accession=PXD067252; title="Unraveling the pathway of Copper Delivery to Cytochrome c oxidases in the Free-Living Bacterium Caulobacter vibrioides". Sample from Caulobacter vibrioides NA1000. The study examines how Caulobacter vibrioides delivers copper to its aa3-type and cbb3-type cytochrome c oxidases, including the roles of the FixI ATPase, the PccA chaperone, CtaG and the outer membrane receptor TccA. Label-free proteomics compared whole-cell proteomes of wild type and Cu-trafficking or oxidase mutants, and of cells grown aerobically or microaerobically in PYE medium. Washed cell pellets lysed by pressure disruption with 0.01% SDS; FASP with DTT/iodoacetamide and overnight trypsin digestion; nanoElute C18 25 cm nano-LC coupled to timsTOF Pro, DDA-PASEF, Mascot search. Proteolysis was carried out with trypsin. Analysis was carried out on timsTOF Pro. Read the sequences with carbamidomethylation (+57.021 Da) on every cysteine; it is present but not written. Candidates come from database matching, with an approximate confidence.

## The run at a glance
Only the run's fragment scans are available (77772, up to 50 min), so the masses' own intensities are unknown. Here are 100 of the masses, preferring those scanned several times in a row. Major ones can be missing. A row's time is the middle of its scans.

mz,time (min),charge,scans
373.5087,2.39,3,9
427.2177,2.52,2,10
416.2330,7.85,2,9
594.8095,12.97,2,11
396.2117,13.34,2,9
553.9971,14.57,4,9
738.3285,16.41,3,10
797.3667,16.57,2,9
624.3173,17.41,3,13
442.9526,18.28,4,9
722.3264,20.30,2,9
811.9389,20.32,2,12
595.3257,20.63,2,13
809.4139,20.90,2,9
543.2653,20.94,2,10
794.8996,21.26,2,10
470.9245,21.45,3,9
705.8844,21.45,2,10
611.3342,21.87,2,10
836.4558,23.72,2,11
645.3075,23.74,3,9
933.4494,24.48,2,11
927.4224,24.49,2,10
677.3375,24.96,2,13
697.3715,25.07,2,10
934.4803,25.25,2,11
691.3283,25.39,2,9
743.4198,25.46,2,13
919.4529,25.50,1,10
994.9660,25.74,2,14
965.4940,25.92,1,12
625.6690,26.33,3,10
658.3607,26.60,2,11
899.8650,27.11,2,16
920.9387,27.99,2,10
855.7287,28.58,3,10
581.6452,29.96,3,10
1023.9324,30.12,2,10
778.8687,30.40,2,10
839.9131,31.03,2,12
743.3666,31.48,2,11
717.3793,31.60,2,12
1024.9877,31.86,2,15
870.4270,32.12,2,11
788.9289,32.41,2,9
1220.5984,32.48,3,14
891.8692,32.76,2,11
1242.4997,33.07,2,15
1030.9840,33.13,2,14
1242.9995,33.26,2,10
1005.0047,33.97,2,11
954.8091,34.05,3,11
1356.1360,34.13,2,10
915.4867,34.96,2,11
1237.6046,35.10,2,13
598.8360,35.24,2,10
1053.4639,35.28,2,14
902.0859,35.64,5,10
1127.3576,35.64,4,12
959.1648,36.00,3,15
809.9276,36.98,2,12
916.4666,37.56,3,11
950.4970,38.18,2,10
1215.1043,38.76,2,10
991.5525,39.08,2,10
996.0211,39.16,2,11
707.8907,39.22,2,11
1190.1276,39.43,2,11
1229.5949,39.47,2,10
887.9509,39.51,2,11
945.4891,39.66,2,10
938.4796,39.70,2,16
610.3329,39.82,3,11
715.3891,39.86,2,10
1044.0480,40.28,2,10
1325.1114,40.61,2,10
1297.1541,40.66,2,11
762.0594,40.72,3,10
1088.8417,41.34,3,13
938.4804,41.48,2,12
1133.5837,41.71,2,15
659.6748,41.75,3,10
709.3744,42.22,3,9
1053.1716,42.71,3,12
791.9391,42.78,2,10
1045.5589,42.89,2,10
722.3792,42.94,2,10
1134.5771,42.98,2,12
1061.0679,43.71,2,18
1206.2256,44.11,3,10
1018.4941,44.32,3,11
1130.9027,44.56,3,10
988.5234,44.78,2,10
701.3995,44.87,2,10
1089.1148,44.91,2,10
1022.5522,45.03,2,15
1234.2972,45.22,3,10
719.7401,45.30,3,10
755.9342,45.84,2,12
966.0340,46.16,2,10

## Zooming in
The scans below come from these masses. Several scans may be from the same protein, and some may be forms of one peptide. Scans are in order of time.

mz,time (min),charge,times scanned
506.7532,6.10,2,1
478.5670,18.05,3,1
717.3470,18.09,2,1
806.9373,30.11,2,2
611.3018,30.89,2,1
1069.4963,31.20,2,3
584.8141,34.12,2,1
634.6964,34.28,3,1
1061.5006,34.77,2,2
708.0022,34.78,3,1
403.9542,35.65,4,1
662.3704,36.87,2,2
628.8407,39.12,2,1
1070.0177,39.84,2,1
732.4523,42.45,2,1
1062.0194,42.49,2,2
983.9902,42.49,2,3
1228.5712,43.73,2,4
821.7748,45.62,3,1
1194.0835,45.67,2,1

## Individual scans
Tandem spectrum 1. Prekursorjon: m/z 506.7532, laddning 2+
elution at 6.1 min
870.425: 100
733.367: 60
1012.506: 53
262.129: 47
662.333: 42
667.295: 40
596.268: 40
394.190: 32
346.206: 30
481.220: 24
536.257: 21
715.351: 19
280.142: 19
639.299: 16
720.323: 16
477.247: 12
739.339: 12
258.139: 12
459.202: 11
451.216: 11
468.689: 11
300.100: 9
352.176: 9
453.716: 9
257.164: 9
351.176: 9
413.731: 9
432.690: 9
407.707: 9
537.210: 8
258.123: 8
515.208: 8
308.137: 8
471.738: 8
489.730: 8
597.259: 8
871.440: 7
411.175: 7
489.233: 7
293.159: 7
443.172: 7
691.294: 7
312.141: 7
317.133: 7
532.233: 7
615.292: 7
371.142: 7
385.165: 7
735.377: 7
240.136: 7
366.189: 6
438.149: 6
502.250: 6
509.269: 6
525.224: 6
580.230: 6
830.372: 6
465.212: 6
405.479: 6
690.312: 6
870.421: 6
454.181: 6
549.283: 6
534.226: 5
Fragment ions:
346.206  y3 +AQK
477.247  y4 +M
662.333  y6 +NA
733.367  y7 +A
870.425  y8 +H
280.142  b3 +AAH
351.176  b4 +A
465.212  b5 +N
536.257  b6 +A
667.295  b7 +M
262.129  b3-H2O
720.323  b8-H2O
639.299  a7
Ranked matches: {"AAHANAMAQK": 0.99}

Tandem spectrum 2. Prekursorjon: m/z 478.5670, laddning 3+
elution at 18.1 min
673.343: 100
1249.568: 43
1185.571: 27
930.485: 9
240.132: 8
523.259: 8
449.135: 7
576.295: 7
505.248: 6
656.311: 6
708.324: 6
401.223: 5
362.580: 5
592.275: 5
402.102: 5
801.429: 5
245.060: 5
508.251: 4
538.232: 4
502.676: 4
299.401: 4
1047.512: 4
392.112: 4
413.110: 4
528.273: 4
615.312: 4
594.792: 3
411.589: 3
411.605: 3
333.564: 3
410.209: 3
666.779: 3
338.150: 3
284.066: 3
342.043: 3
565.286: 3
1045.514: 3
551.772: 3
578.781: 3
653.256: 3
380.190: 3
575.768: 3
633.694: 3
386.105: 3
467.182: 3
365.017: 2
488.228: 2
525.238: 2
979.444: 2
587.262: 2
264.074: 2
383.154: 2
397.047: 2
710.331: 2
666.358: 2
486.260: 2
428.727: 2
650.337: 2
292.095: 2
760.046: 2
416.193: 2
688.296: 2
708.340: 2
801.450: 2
Fragment ions:
576.295  y5
673.343  y6 +P
801.450  y7 +K
401.223  y7 2+
930.485  y8 +E
1045.514  y9 +D
523.259  y9 2+
1249.568  y11 +GM(+15.99)
488.228  y4-NH3
656.311  y6-NH3
1185.571  y11-CH4SO
392.112  int M(+15.99)DE
449.135  int GM(+15.99)DE
Ranked matches: {"AIGM(+15.99)DEKPAQAMR": 0.99}

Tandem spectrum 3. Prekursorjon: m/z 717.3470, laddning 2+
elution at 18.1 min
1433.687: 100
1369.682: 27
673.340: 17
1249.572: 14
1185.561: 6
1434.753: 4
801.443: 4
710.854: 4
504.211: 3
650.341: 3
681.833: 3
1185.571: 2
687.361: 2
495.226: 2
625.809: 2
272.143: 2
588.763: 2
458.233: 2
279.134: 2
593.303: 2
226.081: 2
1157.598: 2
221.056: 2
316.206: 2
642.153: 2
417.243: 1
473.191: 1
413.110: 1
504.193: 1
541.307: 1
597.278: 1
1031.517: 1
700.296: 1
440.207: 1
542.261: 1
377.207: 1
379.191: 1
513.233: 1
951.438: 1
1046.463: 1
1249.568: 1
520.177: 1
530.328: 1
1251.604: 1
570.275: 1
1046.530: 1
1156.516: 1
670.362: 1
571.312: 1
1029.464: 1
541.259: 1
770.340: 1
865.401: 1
The same neutral mass as scan 2, in a different charge state and at about the same time. The peaks in common include scan 2's y6, y7 and y11.
Fragment ions:
673.340  y6
801.443  y7 +K
1249.568  y11
681.833  y12 2+ +I
504.211  b5
1185.571  y11-CH4SO
1433.687  p
Ranked matches: {"AIGM(+15.99)DEKPAQAMR": 0.90}

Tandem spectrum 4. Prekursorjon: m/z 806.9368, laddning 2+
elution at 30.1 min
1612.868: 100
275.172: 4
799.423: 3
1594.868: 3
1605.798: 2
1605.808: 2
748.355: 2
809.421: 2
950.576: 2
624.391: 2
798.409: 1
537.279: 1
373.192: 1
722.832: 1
Fragment ions:
275.172  y2 +QK
624.391  b6
950.576  b9 +LNV
798.409  p-NH3 2+
1612.868  p
Ranked matches: {"RPTVGLLNVGSEDQK": 0.60, "another sequence or form": 0.40}

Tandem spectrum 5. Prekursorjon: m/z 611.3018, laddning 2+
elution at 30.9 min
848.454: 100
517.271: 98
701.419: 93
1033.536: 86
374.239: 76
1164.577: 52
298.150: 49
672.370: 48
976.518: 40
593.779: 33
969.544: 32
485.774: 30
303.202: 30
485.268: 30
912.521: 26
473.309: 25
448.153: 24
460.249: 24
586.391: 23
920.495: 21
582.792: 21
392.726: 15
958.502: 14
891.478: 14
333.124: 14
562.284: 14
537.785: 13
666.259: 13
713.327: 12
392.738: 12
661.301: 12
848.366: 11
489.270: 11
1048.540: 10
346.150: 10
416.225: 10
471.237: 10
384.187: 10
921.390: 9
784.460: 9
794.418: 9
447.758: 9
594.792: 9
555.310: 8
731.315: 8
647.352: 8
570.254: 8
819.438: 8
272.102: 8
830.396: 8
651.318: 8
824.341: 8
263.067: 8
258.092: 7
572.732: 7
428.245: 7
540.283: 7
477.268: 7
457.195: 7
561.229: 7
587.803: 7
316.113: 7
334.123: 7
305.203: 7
Fragment ions:
303.202  y3 +GVK
374.239  y4 +A
473.309  y5 +V
586.391  y6 +L
701.419  y7 +D
848.454  y8 +M(+15.99)
460.249  y9 2+ +A
976.518  y10 +G
1033.536  y11 +G
517.271  y11 2+
1164.577  y12 +M
582.792  y12 2+
848.366  b9
784.460  y8-CH4SO
912.521  y10-CH4SO
958.502  y10-H2O
969.544  y11-CH4SO
333.124  int GGAM(+15.99)
Ranked matches: {"GMGGAM(+15.99)DLVAGVK": 0.99}

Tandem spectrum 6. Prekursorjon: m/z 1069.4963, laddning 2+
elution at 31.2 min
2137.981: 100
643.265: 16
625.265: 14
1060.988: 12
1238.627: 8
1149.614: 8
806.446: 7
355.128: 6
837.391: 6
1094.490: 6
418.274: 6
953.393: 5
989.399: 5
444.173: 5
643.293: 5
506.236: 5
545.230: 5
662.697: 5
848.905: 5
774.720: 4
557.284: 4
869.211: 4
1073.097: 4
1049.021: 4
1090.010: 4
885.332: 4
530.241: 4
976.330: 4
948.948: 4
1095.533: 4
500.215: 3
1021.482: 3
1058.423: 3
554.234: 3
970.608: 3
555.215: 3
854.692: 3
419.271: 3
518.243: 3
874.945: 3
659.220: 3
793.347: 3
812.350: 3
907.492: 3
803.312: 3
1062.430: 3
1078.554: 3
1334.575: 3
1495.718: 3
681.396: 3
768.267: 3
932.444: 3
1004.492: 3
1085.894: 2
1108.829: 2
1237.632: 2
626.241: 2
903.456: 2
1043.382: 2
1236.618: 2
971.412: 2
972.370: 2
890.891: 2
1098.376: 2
Fragment ions:
806.446  y8
907.492  y9 +T
1078.554  y11 +GN
1149.614  y12 +A
1236.618  y13 +S
1495.718  y15 +CV
444.173  b4
643.265  b6 +QA
803.312  b7 +C
989.399  b9 +VS
1004.492  y10-NH3
355.128  b3-H2O
555.215  b5-NH3
625.265  b6-H2O
626.241  b6-NH3
885.332  b8-NH3
972.370  b9-NH3
1060.988  p-NH3 2+
2137.981  p
1237.632  y13 13C
Ranked matches: {"ENEAQACVSAGNTGALM(+15.99)AISK": 0.90}

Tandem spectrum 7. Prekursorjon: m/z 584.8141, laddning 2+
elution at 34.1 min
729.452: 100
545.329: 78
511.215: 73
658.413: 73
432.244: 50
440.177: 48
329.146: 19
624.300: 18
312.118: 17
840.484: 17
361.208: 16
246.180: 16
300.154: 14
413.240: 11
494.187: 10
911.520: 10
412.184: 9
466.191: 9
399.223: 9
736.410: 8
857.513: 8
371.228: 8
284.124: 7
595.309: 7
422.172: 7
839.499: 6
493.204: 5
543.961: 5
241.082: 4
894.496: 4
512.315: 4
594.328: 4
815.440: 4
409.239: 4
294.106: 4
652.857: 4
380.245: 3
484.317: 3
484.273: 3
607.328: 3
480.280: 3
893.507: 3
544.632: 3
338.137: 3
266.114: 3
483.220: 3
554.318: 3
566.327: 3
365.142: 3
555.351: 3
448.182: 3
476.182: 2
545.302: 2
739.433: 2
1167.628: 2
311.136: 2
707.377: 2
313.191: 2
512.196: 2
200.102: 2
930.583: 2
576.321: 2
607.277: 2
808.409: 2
Fragment ions:
545.329  y5
658.413  y6 +I
511.215  b5
624.300  b6 +I
911.520  y9-H2O
493.204  b5-H2O
494.187  b5-NH3
607.277  b6-NH3
483.220  a5
300.154  int DIA
399.223  int VDIA
Ranked matches: {"(-17.03)-QQGVDIAVDLK": 0.60, "another sequence or form": 0.40}

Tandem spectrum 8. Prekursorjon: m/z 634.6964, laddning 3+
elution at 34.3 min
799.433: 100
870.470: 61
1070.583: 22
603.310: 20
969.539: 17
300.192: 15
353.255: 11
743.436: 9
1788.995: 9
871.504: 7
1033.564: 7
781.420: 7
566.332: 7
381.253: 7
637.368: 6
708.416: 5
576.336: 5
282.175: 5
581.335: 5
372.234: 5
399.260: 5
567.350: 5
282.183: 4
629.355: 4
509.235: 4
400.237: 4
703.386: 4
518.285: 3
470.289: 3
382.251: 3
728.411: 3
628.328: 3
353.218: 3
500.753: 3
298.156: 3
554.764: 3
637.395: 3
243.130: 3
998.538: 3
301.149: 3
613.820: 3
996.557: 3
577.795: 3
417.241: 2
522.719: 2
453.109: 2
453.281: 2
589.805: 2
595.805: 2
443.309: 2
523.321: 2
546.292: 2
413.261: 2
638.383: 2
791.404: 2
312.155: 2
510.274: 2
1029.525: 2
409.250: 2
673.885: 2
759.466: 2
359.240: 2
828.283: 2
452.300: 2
Fragment ions:
566.332  y5
637.368  y6 +A
708.416  y7 +A
1033.564  y10 +PDI
581.335  y11 2+ +K
673.885  y13 2+ +NA
1788.995  y17
312.155  b3-H2O
Ranked matches: {"ISELLNAKPDIAAPPQPK": 0.90}

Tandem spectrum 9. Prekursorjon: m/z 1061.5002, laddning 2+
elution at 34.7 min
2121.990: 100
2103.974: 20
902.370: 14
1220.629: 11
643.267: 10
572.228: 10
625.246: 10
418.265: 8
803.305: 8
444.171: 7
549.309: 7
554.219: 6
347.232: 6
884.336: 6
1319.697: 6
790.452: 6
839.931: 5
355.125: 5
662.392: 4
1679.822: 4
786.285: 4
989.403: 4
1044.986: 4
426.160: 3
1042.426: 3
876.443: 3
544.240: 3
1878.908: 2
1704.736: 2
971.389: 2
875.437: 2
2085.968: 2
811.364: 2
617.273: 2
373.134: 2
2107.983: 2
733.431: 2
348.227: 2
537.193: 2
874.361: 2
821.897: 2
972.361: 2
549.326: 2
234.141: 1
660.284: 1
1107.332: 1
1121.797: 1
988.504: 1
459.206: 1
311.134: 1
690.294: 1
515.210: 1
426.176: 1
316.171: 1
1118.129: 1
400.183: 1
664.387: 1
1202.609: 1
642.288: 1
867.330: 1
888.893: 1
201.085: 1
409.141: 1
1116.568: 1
Against scan 6, the neutral mass is about 15.99 Da lighter. Recurring here: that scan's b4, b6, b7 and b9. Shifted by that mass: that scan's y8 to 790.452, y13 to 1220.629.
Fragment ions:
234.141  y2 +SK
347.232  y3 +I
418.265  y4 +A
549.309  y5 +M
662.392  y6 +L
733.431  y7 +A
790.452  y8 +G
1220.629  y13
1319.697  y14 +V
839.931  y17 2+ +QAC
875.437  y18 2+ +A
1878.908  y19 +E
373.134  b3 +ENE
444.171  b4 +A
572.228  b5 +Q
643.267  b6 +A
803.305  b7 +C
902.370  b8 +V
989.403  b9 +S
1704.736  b17
988.504  y10-NH3
1116.568  y12-NH3
1202.609  y13-H2O
355.125  b3-H2O
426.160  b4-H2O
554.219  b5-H2O
625.246  b6-H2O
786.285  b7-NH3
971.389  b9-H2O
972.361  b9-NH3
1042.426  b10-H2O
544.240  a5
2121.990  p
316.171  int ALM
400.183  int EAQA
459.206  int QACV
Ranked matches: {"ENEAQACVSAGNTGALMAISK": 0.99}

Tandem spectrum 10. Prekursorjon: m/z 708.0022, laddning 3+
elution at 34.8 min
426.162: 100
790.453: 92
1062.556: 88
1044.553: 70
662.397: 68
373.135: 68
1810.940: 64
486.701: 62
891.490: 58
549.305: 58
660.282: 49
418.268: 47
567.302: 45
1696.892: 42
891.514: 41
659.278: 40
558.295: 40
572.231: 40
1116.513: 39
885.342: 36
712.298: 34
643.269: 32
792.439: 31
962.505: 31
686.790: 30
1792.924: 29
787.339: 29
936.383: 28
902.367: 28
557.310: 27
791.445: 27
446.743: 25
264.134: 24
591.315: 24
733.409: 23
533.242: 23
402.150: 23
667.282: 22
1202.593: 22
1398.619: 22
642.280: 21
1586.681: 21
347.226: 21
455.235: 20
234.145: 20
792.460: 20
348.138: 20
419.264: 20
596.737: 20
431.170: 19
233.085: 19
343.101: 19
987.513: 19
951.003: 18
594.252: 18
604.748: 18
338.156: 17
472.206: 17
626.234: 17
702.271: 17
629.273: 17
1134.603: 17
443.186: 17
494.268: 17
Same neutral mass as scan 9, at another charge and at about the same time. Recurring here: scan 9's b6, b8, y2, y3, y4, y5, y6 and y8.
Fragment ions:
234.145  y2 +SK
347.226  y3 +I
418.268  y4 +A
549.305  y5 +M
662.397  y6 +L
790.453  y8 +GA
891.490  y9 +T
1062.556  y11 +GN
567.302  y12 2+ +A
373.135  b3 +ENE
572.231  b5 +AQ
643.269  b6 +A
902.367  b8 +CV
987.513  y10-H2O
494.268  y10-H2O 2+
1044.553  y11-H2O
558.295  y12-H2O 2+
426.162  b4-H2O
626.234  b6-NH3
885.342  b8-NH3
431.170  int AQAC
443.186  int NEAQ
Ranked matches: {"ENEAQACVSAGNTGALMAISK": 0.99}

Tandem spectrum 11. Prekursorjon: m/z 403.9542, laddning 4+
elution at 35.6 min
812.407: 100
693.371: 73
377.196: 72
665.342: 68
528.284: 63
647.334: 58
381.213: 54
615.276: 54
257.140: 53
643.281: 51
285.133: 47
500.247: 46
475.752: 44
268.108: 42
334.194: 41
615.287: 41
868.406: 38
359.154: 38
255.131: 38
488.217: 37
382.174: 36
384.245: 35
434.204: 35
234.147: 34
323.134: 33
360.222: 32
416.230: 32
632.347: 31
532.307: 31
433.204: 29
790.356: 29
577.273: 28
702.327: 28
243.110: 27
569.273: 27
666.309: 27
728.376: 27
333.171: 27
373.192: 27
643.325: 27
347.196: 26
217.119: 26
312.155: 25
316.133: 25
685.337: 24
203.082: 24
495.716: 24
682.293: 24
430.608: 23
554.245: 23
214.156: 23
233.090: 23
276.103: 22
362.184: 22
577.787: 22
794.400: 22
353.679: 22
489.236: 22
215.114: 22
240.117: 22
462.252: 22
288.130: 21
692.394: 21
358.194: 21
Fragment ions:
234.147  y2 +SK
381.213  y3 +F
528.284  y4 +F
665.342  y5 +H
333.171  y5 2+
812.407  y6 +F
217.119  y2-NH3
647.334  y5-H2O
794.400  y6-H2O
577.273  y9-NH3 2+
312.155  b3-H2O
359.154  int DDK
382.174  int FFS
Ranked matches: {"ISEIDDKFHFFSK": 0.90}

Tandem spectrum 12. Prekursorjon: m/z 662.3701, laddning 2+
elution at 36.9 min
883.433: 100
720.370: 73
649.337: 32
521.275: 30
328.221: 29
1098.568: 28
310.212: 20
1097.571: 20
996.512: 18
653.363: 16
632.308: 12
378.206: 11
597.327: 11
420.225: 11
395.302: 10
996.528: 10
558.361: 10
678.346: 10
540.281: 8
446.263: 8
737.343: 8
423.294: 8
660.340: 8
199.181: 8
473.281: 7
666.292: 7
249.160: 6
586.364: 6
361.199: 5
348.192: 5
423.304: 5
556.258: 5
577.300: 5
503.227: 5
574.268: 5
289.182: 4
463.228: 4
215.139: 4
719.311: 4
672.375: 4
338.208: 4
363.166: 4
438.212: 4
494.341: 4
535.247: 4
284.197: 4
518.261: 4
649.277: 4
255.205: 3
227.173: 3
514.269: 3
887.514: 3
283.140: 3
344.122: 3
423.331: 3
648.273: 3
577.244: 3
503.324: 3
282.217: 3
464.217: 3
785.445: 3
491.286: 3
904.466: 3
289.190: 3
Fragment ions:
289.190  y3 +AAK
420.225  y4 +M
521.275  y5 +T
649.337  y6 +Q
720.370  y7 +A
883.433  y8 +Y
996.512  y9 +L
1097.571  y10 +T
227.173  b2 +LL
328.221  b3 +T
632.308  y6-NH3
540.281  y10-H2O 2+
597.327  y11-NH3 2+
310.212  b3-H2O
423.294  b4-H2O
586.364  b5-H2O
785.445  b7-H2O
199.181  a2
653.363  p-H2O 2+
215.139  int LT
348.192  int LYA
363.166  int YAQ
491.286  int LTLY
Ranked matches: {"LLTLYAQTMAAK": 0.99}

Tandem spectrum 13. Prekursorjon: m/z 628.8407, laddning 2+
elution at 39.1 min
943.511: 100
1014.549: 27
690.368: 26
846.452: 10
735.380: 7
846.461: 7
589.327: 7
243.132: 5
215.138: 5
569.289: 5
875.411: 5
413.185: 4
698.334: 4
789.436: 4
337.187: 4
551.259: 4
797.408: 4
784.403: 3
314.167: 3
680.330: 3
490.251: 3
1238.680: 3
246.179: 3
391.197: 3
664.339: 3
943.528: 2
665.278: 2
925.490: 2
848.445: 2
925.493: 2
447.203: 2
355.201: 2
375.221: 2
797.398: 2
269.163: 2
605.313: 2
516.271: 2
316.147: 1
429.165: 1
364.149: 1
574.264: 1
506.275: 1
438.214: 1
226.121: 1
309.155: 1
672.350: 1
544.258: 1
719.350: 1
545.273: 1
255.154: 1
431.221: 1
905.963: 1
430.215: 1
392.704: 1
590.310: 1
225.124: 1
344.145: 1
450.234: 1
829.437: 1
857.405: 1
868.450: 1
Fragment ions:
246.179  y2 +VK
375.221  y3 +E
490.251  y4 +D
589.327  y5 +V
690.368  y6 +T
789.436  y7 +V
846.461  y8 +G
943.511  y9 +P
1014.549  y10 +A
243.132  b2 +EL
314.167  b3 +A
672.350  y6-H2O
829.437  y8-NH3
925.493  y9-H2O
225.124  b2-H2O
450.234  b5-H2O
215.138  a2
344.145  int VDE
355.201  int PGVT
Ranked matches: {"ELAPGVTVDEVK": 0.99}

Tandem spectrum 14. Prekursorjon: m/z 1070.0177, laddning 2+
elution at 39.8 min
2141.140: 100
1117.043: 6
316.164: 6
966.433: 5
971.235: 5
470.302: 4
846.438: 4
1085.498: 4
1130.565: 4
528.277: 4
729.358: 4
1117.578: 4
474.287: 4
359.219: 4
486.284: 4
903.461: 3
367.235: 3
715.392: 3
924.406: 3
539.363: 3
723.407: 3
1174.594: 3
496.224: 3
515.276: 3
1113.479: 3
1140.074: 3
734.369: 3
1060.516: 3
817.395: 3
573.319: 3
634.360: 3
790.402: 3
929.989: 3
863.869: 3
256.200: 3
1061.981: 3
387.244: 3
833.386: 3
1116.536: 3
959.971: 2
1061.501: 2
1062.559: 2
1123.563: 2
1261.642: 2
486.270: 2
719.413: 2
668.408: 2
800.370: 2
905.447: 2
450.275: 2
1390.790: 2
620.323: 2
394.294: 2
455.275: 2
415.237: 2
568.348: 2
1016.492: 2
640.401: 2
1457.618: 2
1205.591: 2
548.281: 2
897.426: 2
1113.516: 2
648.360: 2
Fragment ions:
966.433  y9
1113.516  y10 +F
316.164  b3 +MAL
415.237  b4 +V
486.270  b5 +A
729.358  b7 +QD
959.971  y18-H2O 2+
387.244  a4
1061.501  p-NH3 2+
Ranked matches: {"MALVAQDSPLFSGSAM(+15.99)DNIR": 0.90}

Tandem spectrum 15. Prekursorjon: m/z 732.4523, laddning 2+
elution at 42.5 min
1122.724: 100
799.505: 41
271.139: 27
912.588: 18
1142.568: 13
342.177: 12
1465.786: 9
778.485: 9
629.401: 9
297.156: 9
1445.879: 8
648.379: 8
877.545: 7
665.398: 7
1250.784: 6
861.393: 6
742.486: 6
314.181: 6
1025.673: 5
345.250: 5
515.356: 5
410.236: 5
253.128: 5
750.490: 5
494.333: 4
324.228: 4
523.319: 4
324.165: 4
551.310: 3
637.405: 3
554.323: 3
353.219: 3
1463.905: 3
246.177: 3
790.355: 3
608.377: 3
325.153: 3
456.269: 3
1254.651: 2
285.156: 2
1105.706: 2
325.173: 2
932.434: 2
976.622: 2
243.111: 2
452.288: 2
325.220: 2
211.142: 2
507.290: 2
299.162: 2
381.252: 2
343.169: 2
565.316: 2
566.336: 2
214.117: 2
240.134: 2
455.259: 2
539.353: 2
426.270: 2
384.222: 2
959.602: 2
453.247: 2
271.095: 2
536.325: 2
Fragment ions:
345.250  y3 +VVK
515.356  y5 +GI
629.401  y6 +N
742.486  y7 +L
799.505  y8 +G
912.588  y9 +L
1025.673  y10 +L
1122.724  y11 +P
1250.784  y13 +GA
214.117  b2 +VN
271.139  b3 +G
342.177  b4 +A
665.398  b7 +PLL
1105.706  y11-NH3
253.128  b3-H2O
324.165  b4-H2O
325.153  b4-NH3
648.379  b7-NH3
314.181  a4
637.405  a7
1463.905  p
243.111  int NGA
285.156  int GLN
381.252  int PLLG
384.222  int NGIV
494.333  int PLLGL
608.377  int PLLGLN
Ranked matches: {"VNGAPLLGLNGIVVK": 0.99}
Probably mixed in: LPLPLAAGYTYMR, charge 2, m/z 733.40; its peaks: b3 324.228, y6 790.355, y7 861.393, y8 932.434, y10 1142.568

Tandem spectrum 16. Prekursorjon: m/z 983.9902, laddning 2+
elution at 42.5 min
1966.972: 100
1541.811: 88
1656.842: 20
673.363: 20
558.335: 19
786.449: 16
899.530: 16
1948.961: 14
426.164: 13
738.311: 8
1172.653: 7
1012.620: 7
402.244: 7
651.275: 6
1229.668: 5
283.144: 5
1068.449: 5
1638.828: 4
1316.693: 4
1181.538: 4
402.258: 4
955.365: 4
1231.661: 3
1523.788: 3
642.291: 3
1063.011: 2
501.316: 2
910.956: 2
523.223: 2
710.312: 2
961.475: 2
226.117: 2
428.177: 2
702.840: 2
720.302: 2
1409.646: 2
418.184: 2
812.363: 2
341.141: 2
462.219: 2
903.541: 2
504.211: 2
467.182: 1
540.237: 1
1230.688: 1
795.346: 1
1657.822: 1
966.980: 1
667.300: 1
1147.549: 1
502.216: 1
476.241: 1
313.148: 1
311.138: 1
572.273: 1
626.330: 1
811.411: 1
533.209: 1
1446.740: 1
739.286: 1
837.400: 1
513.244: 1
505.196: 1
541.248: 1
Fragment ions:
402.244  y3 +NLR
501.316  y4 +V
558.335  y5 +G
673.363  y6 +D
786.449  y7 +L
899.530  y8 +L
1012.620  y9 +I
1172.653  y10 +C
1229.668  y11 +G
1316.693  y12 +S
1541.811  y14 +PQ
1656.842  y15 +D
311.138  b2 +FY
426.164  b3 +D
523.223  b4 +P
651.275  b5 +Q
738.311  b6 +S
795.346  b7 +G
955.365  b8 +C
1068.449  b9 +I
1181.538  b10 +L
1409.646  b12 +LD
1523.788  y14-H2O
1638.828  y15-H2O
720.302  b6-H2O
283.144  a2
710.312  a6
1966.972  p
226.117  int PQ
428.177  int DPQS
504.211  int YDPQ
Ranked matches: {"FYDPQSGCILLDGVNLR": 0.99}

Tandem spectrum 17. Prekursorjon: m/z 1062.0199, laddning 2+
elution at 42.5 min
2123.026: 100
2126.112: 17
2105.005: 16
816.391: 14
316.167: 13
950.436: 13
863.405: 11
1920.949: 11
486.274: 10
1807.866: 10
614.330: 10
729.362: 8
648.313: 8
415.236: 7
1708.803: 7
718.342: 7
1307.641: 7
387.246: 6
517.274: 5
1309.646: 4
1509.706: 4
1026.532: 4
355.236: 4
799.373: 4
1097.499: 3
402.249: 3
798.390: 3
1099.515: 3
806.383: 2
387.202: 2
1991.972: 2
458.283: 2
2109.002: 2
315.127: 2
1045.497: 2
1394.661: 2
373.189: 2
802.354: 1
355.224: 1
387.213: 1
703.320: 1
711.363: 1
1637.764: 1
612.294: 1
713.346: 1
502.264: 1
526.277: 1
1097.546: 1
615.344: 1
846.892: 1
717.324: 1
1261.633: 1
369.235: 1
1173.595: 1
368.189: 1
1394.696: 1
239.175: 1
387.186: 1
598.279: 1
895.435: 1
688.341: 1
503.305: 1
Against scan 14, the neutral mass is about 16.00 Da lighter. The peaks in common include scan 14's b3, b4, b5 and b7. Shifted by that mass: that scan's y9 to 950.436, y10 to 1097.499.
Fragment ions:
402.249  y3 +NIR
517.274  y4 +D
648.313  y5 +M
806.383  y7 +SA
863.405  y8 +G
950.436  y9 +S
1097.499  y10 +F
1307.641  y12 +PL
1394.661  y13 +S
1509.706  y14 +D
1637.764  y15 +Q
1708.803  y16 +A
1807.866  y17 +V
1920.949  y18 +L
1991.972  y19 +A
316.167  b3 +MAL
415.236  b4 +V
486.274  b5 +A
614.330  b6 +Q
729.362  b7 +D
816.391  b8 +S
1026.532  b10 +PL
1173.595  b11 +F
798.390  b8-H2O
799.373  b8-NH3
895.435  b9-H2O
387.246  a4
458.283  a5
2123.026  p
315.127  int AQD
355.236  int ALVA
502.264  int PLFSG
Ranked matches: {"MALVAQDSPLFSGSAMDNIR": 0.99}

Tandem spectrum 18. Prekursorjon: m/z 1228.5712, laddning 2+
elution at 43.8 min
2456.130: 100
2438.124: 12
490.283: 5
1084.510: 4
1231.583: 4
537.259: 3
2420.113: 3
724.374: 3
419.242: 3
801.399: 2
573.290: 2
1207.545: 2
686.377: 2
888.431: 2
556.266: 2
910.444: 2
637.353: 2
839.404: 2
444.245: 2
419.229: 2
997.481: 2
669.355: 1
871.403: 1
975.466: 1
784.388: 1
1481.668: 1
Fragment ions:
419.242  y3 +MIR
490.283  y4 +A
637.353  y5 +F
724.374  y6 +S
839.404  y7 +D
910.444  y8 +A
997.481  y9 +S
1084.510  y10 +S
1231.583  y11 +F
1481.668  y13 +SY
444.245  b4
573.290  b5 +E
686.377  b6 +L
801.399  b7 +D
888.431  b8 +S
975.466  b9 +S
556.266  b5-NH3
669.355  b6-NH3
871.403  b8-NH3
1207.545  b11-H2O
2456.130  p
Ranked matches: {"QTITELDSSSYFSSADSFAMIR": 0.99}

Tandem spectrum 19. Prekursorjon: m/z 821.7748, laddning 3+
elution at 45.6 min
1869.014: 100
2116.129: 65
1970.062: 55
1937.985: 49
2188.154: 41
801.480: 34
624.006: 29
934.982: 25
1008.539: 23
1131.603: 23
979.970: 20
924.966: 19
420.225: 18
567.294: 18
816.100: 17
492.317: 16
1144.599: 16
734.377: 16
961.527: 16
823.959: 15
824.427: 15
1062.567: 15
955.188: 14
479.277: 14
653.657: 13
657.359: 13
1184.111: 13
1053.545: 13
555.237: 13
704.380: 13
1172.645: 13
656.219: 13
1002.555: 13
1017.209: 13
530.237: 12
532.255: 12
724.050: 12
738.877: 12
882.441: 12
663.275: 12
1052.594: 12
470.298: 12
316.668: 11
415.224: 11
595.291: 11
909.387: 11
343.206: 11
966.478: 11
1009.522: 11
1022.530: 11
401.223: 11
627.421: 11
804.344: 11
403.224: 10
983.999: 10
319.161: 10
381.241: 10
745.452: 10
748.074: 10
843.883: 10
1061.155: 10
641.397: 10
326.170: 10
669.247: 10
Fragment ions:
1172.645  y10
1053.545  y18-H2O 2+
1022.530  b18-H2O 2+
816.100  p-NH3 3+
Ranked matches: {"LLLRFYDPQ(+0.98)SGCILLDGVNLR": 0.15, "LLLRFYDPQSGCILLDGVN(+0.98)LR": 0.15, "LLLRFYDPQSGCILLDGVNLR at M+1": 0.10, "another sequence or form": 0.60}

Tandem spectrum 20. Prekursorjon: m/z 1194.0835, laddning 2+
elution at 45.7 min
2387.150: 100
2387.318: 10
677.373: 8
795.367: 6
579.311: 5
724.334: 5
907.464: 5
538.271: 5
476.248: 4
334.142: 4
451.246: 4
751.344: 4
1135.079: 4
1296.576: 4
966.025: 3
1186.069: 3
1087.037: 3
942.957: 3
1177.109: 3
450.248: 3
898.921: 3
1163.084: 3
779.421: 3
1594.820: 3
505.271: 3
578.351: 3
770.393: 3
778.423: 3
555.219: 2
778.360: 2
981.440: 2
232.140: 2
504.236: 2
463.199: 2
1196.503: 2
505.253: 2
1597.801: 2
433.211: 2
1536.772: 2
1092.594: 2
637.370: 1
Fragment ions:
232.140  y2 +GR
450.248  y4 +AF
677.373  y6 +VQ
778.423  y7 +T
907.464  y8 +E
334.142  b3 +FAD
724.334  b7
795.367  b8 +A
981.440  b10 +GE
1296.576  b13 +SLD
2387.150  p
Ranked matches: {"FADAVGYAGESLDALETVQAFGR": 0.98}

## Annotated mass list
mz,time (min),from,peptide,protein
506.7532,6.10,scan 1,AAHANAMAQK,Low-specificity L-threonine aldolase (A0A0H3CBP0)
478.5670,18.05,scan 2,AIGM(+15.99)DEKPAQAMR,plsX
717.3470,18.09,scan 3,AIGM(+15.99)DEKPAQAMR,plsX
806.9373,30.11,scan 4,RPTVGLLNVGSEDQK (uncertain),"plsX, if the peptide is right"
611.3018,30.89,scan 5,GMGGAM(+15.99)DLVAGVK,Succinyl-CoA:3-ketoacid-coenzyme A transferase subunit B (A0A0H3C682)
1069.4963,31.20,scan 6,ENEAQACVSAGNTGALM(+15.99)AISK,plsX
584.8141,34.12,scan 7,(-17.03)-QQGVDIAVDLK (uncertain),"protein O-GlcNAc transferase (A0A0H3CG57), if the peptide is right"
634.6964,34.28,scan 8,ISELLNAKPDIAAPPQPK,"Multidrug/protein/lipid ABC transporter family, ATP-binding and permease protein (A0A0H3CD50)"
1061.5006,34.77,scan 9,ENEAQACVSAGNTGALMAISK,plsX
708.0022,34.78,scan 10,ENEAQACVSAGNTGALMAISK,plsX
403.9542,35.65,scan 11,ISEIDDKFHFFSK,rlmE
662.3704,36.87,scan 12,LLTLYAQTMAAK,Inosine-uridine nucleoside N-ribohydrolase (A0A0H3CBA8)
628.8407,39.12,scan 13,ELAPGVTVDEVK,Succinyl-CoA:3-ketoacid-coenzyme A transferase subunit B (A0A0H3C682)
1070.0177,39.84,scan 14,MALVAQDSPLFSGSAM(+15.99)DNIR,"Multidrug/protein/lipid ABC transporter family, ATP-binding and permease protein (A0A0H3CD50)"
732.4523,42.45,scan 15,VNGAPLLGLNGIVVK,plsX
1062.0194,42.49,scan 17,MALVAQDSPLFSGSAMDNIR,"Multidrug/protein/lipid ABC transporter family, ATP-binding and permease protein (A0A0H3CD50)"
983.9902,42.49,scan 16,FYDPQSGCILLDGVNLR,"Multidrug/protein/lipid ABC transporter family, ATP-binding and permease protein (A0A0H3CD50)"
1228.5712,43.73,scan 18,QTITELDSSSYFSSADSFAMIR,Succinyl-CoA:3-ketoacid-coenzyme A transferase subunit B (A0A0H3C682)
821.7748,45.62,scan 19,LLLRFYDPQ(+0.98)SGCILLDGVNLR (only a guess),"Multidrug/protein/lipid ABC transporter family, ATP-binding and permease protein (A0A0H3CD50), if the peptide is right"
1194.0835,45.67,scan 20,FADAVGYAGESLDALETVQAFGR,"Multidrug/protein/lipid ABC transporter family, ATP-binding and permease protein (A0A0H3CD50)"

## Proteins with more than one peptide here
- Scans 2, 3, 6, 9, 10 and 15: 3 peptides of Phosphate acyltransferase (plsX, Q9A8I5). These scans cover residues 68-80, 96-116 and 286-300 of its 360 residues. Scan 4 may belong here too.
- Scans 5, 13 and 18: 3 peptides of Succinyl-CoA:3-ketoacid-coenzyme A transferase subunit B (CCNA_00207, A0A0H3C682). These scans cover residues 72-93, 125-137 and 191-202 of its 213 residues.
- Scans 8, 14, 16, 17 and 20: 4 peptides of Multidrug/protein/lipid ABC transporter family, ATP-binding and permease protein (CCNA_03383, A0A0H3CD50). These scans cover residues 229-251, 347-364, 425-441 and 452-471 of its 617 residues. Scan 19 may belong here too.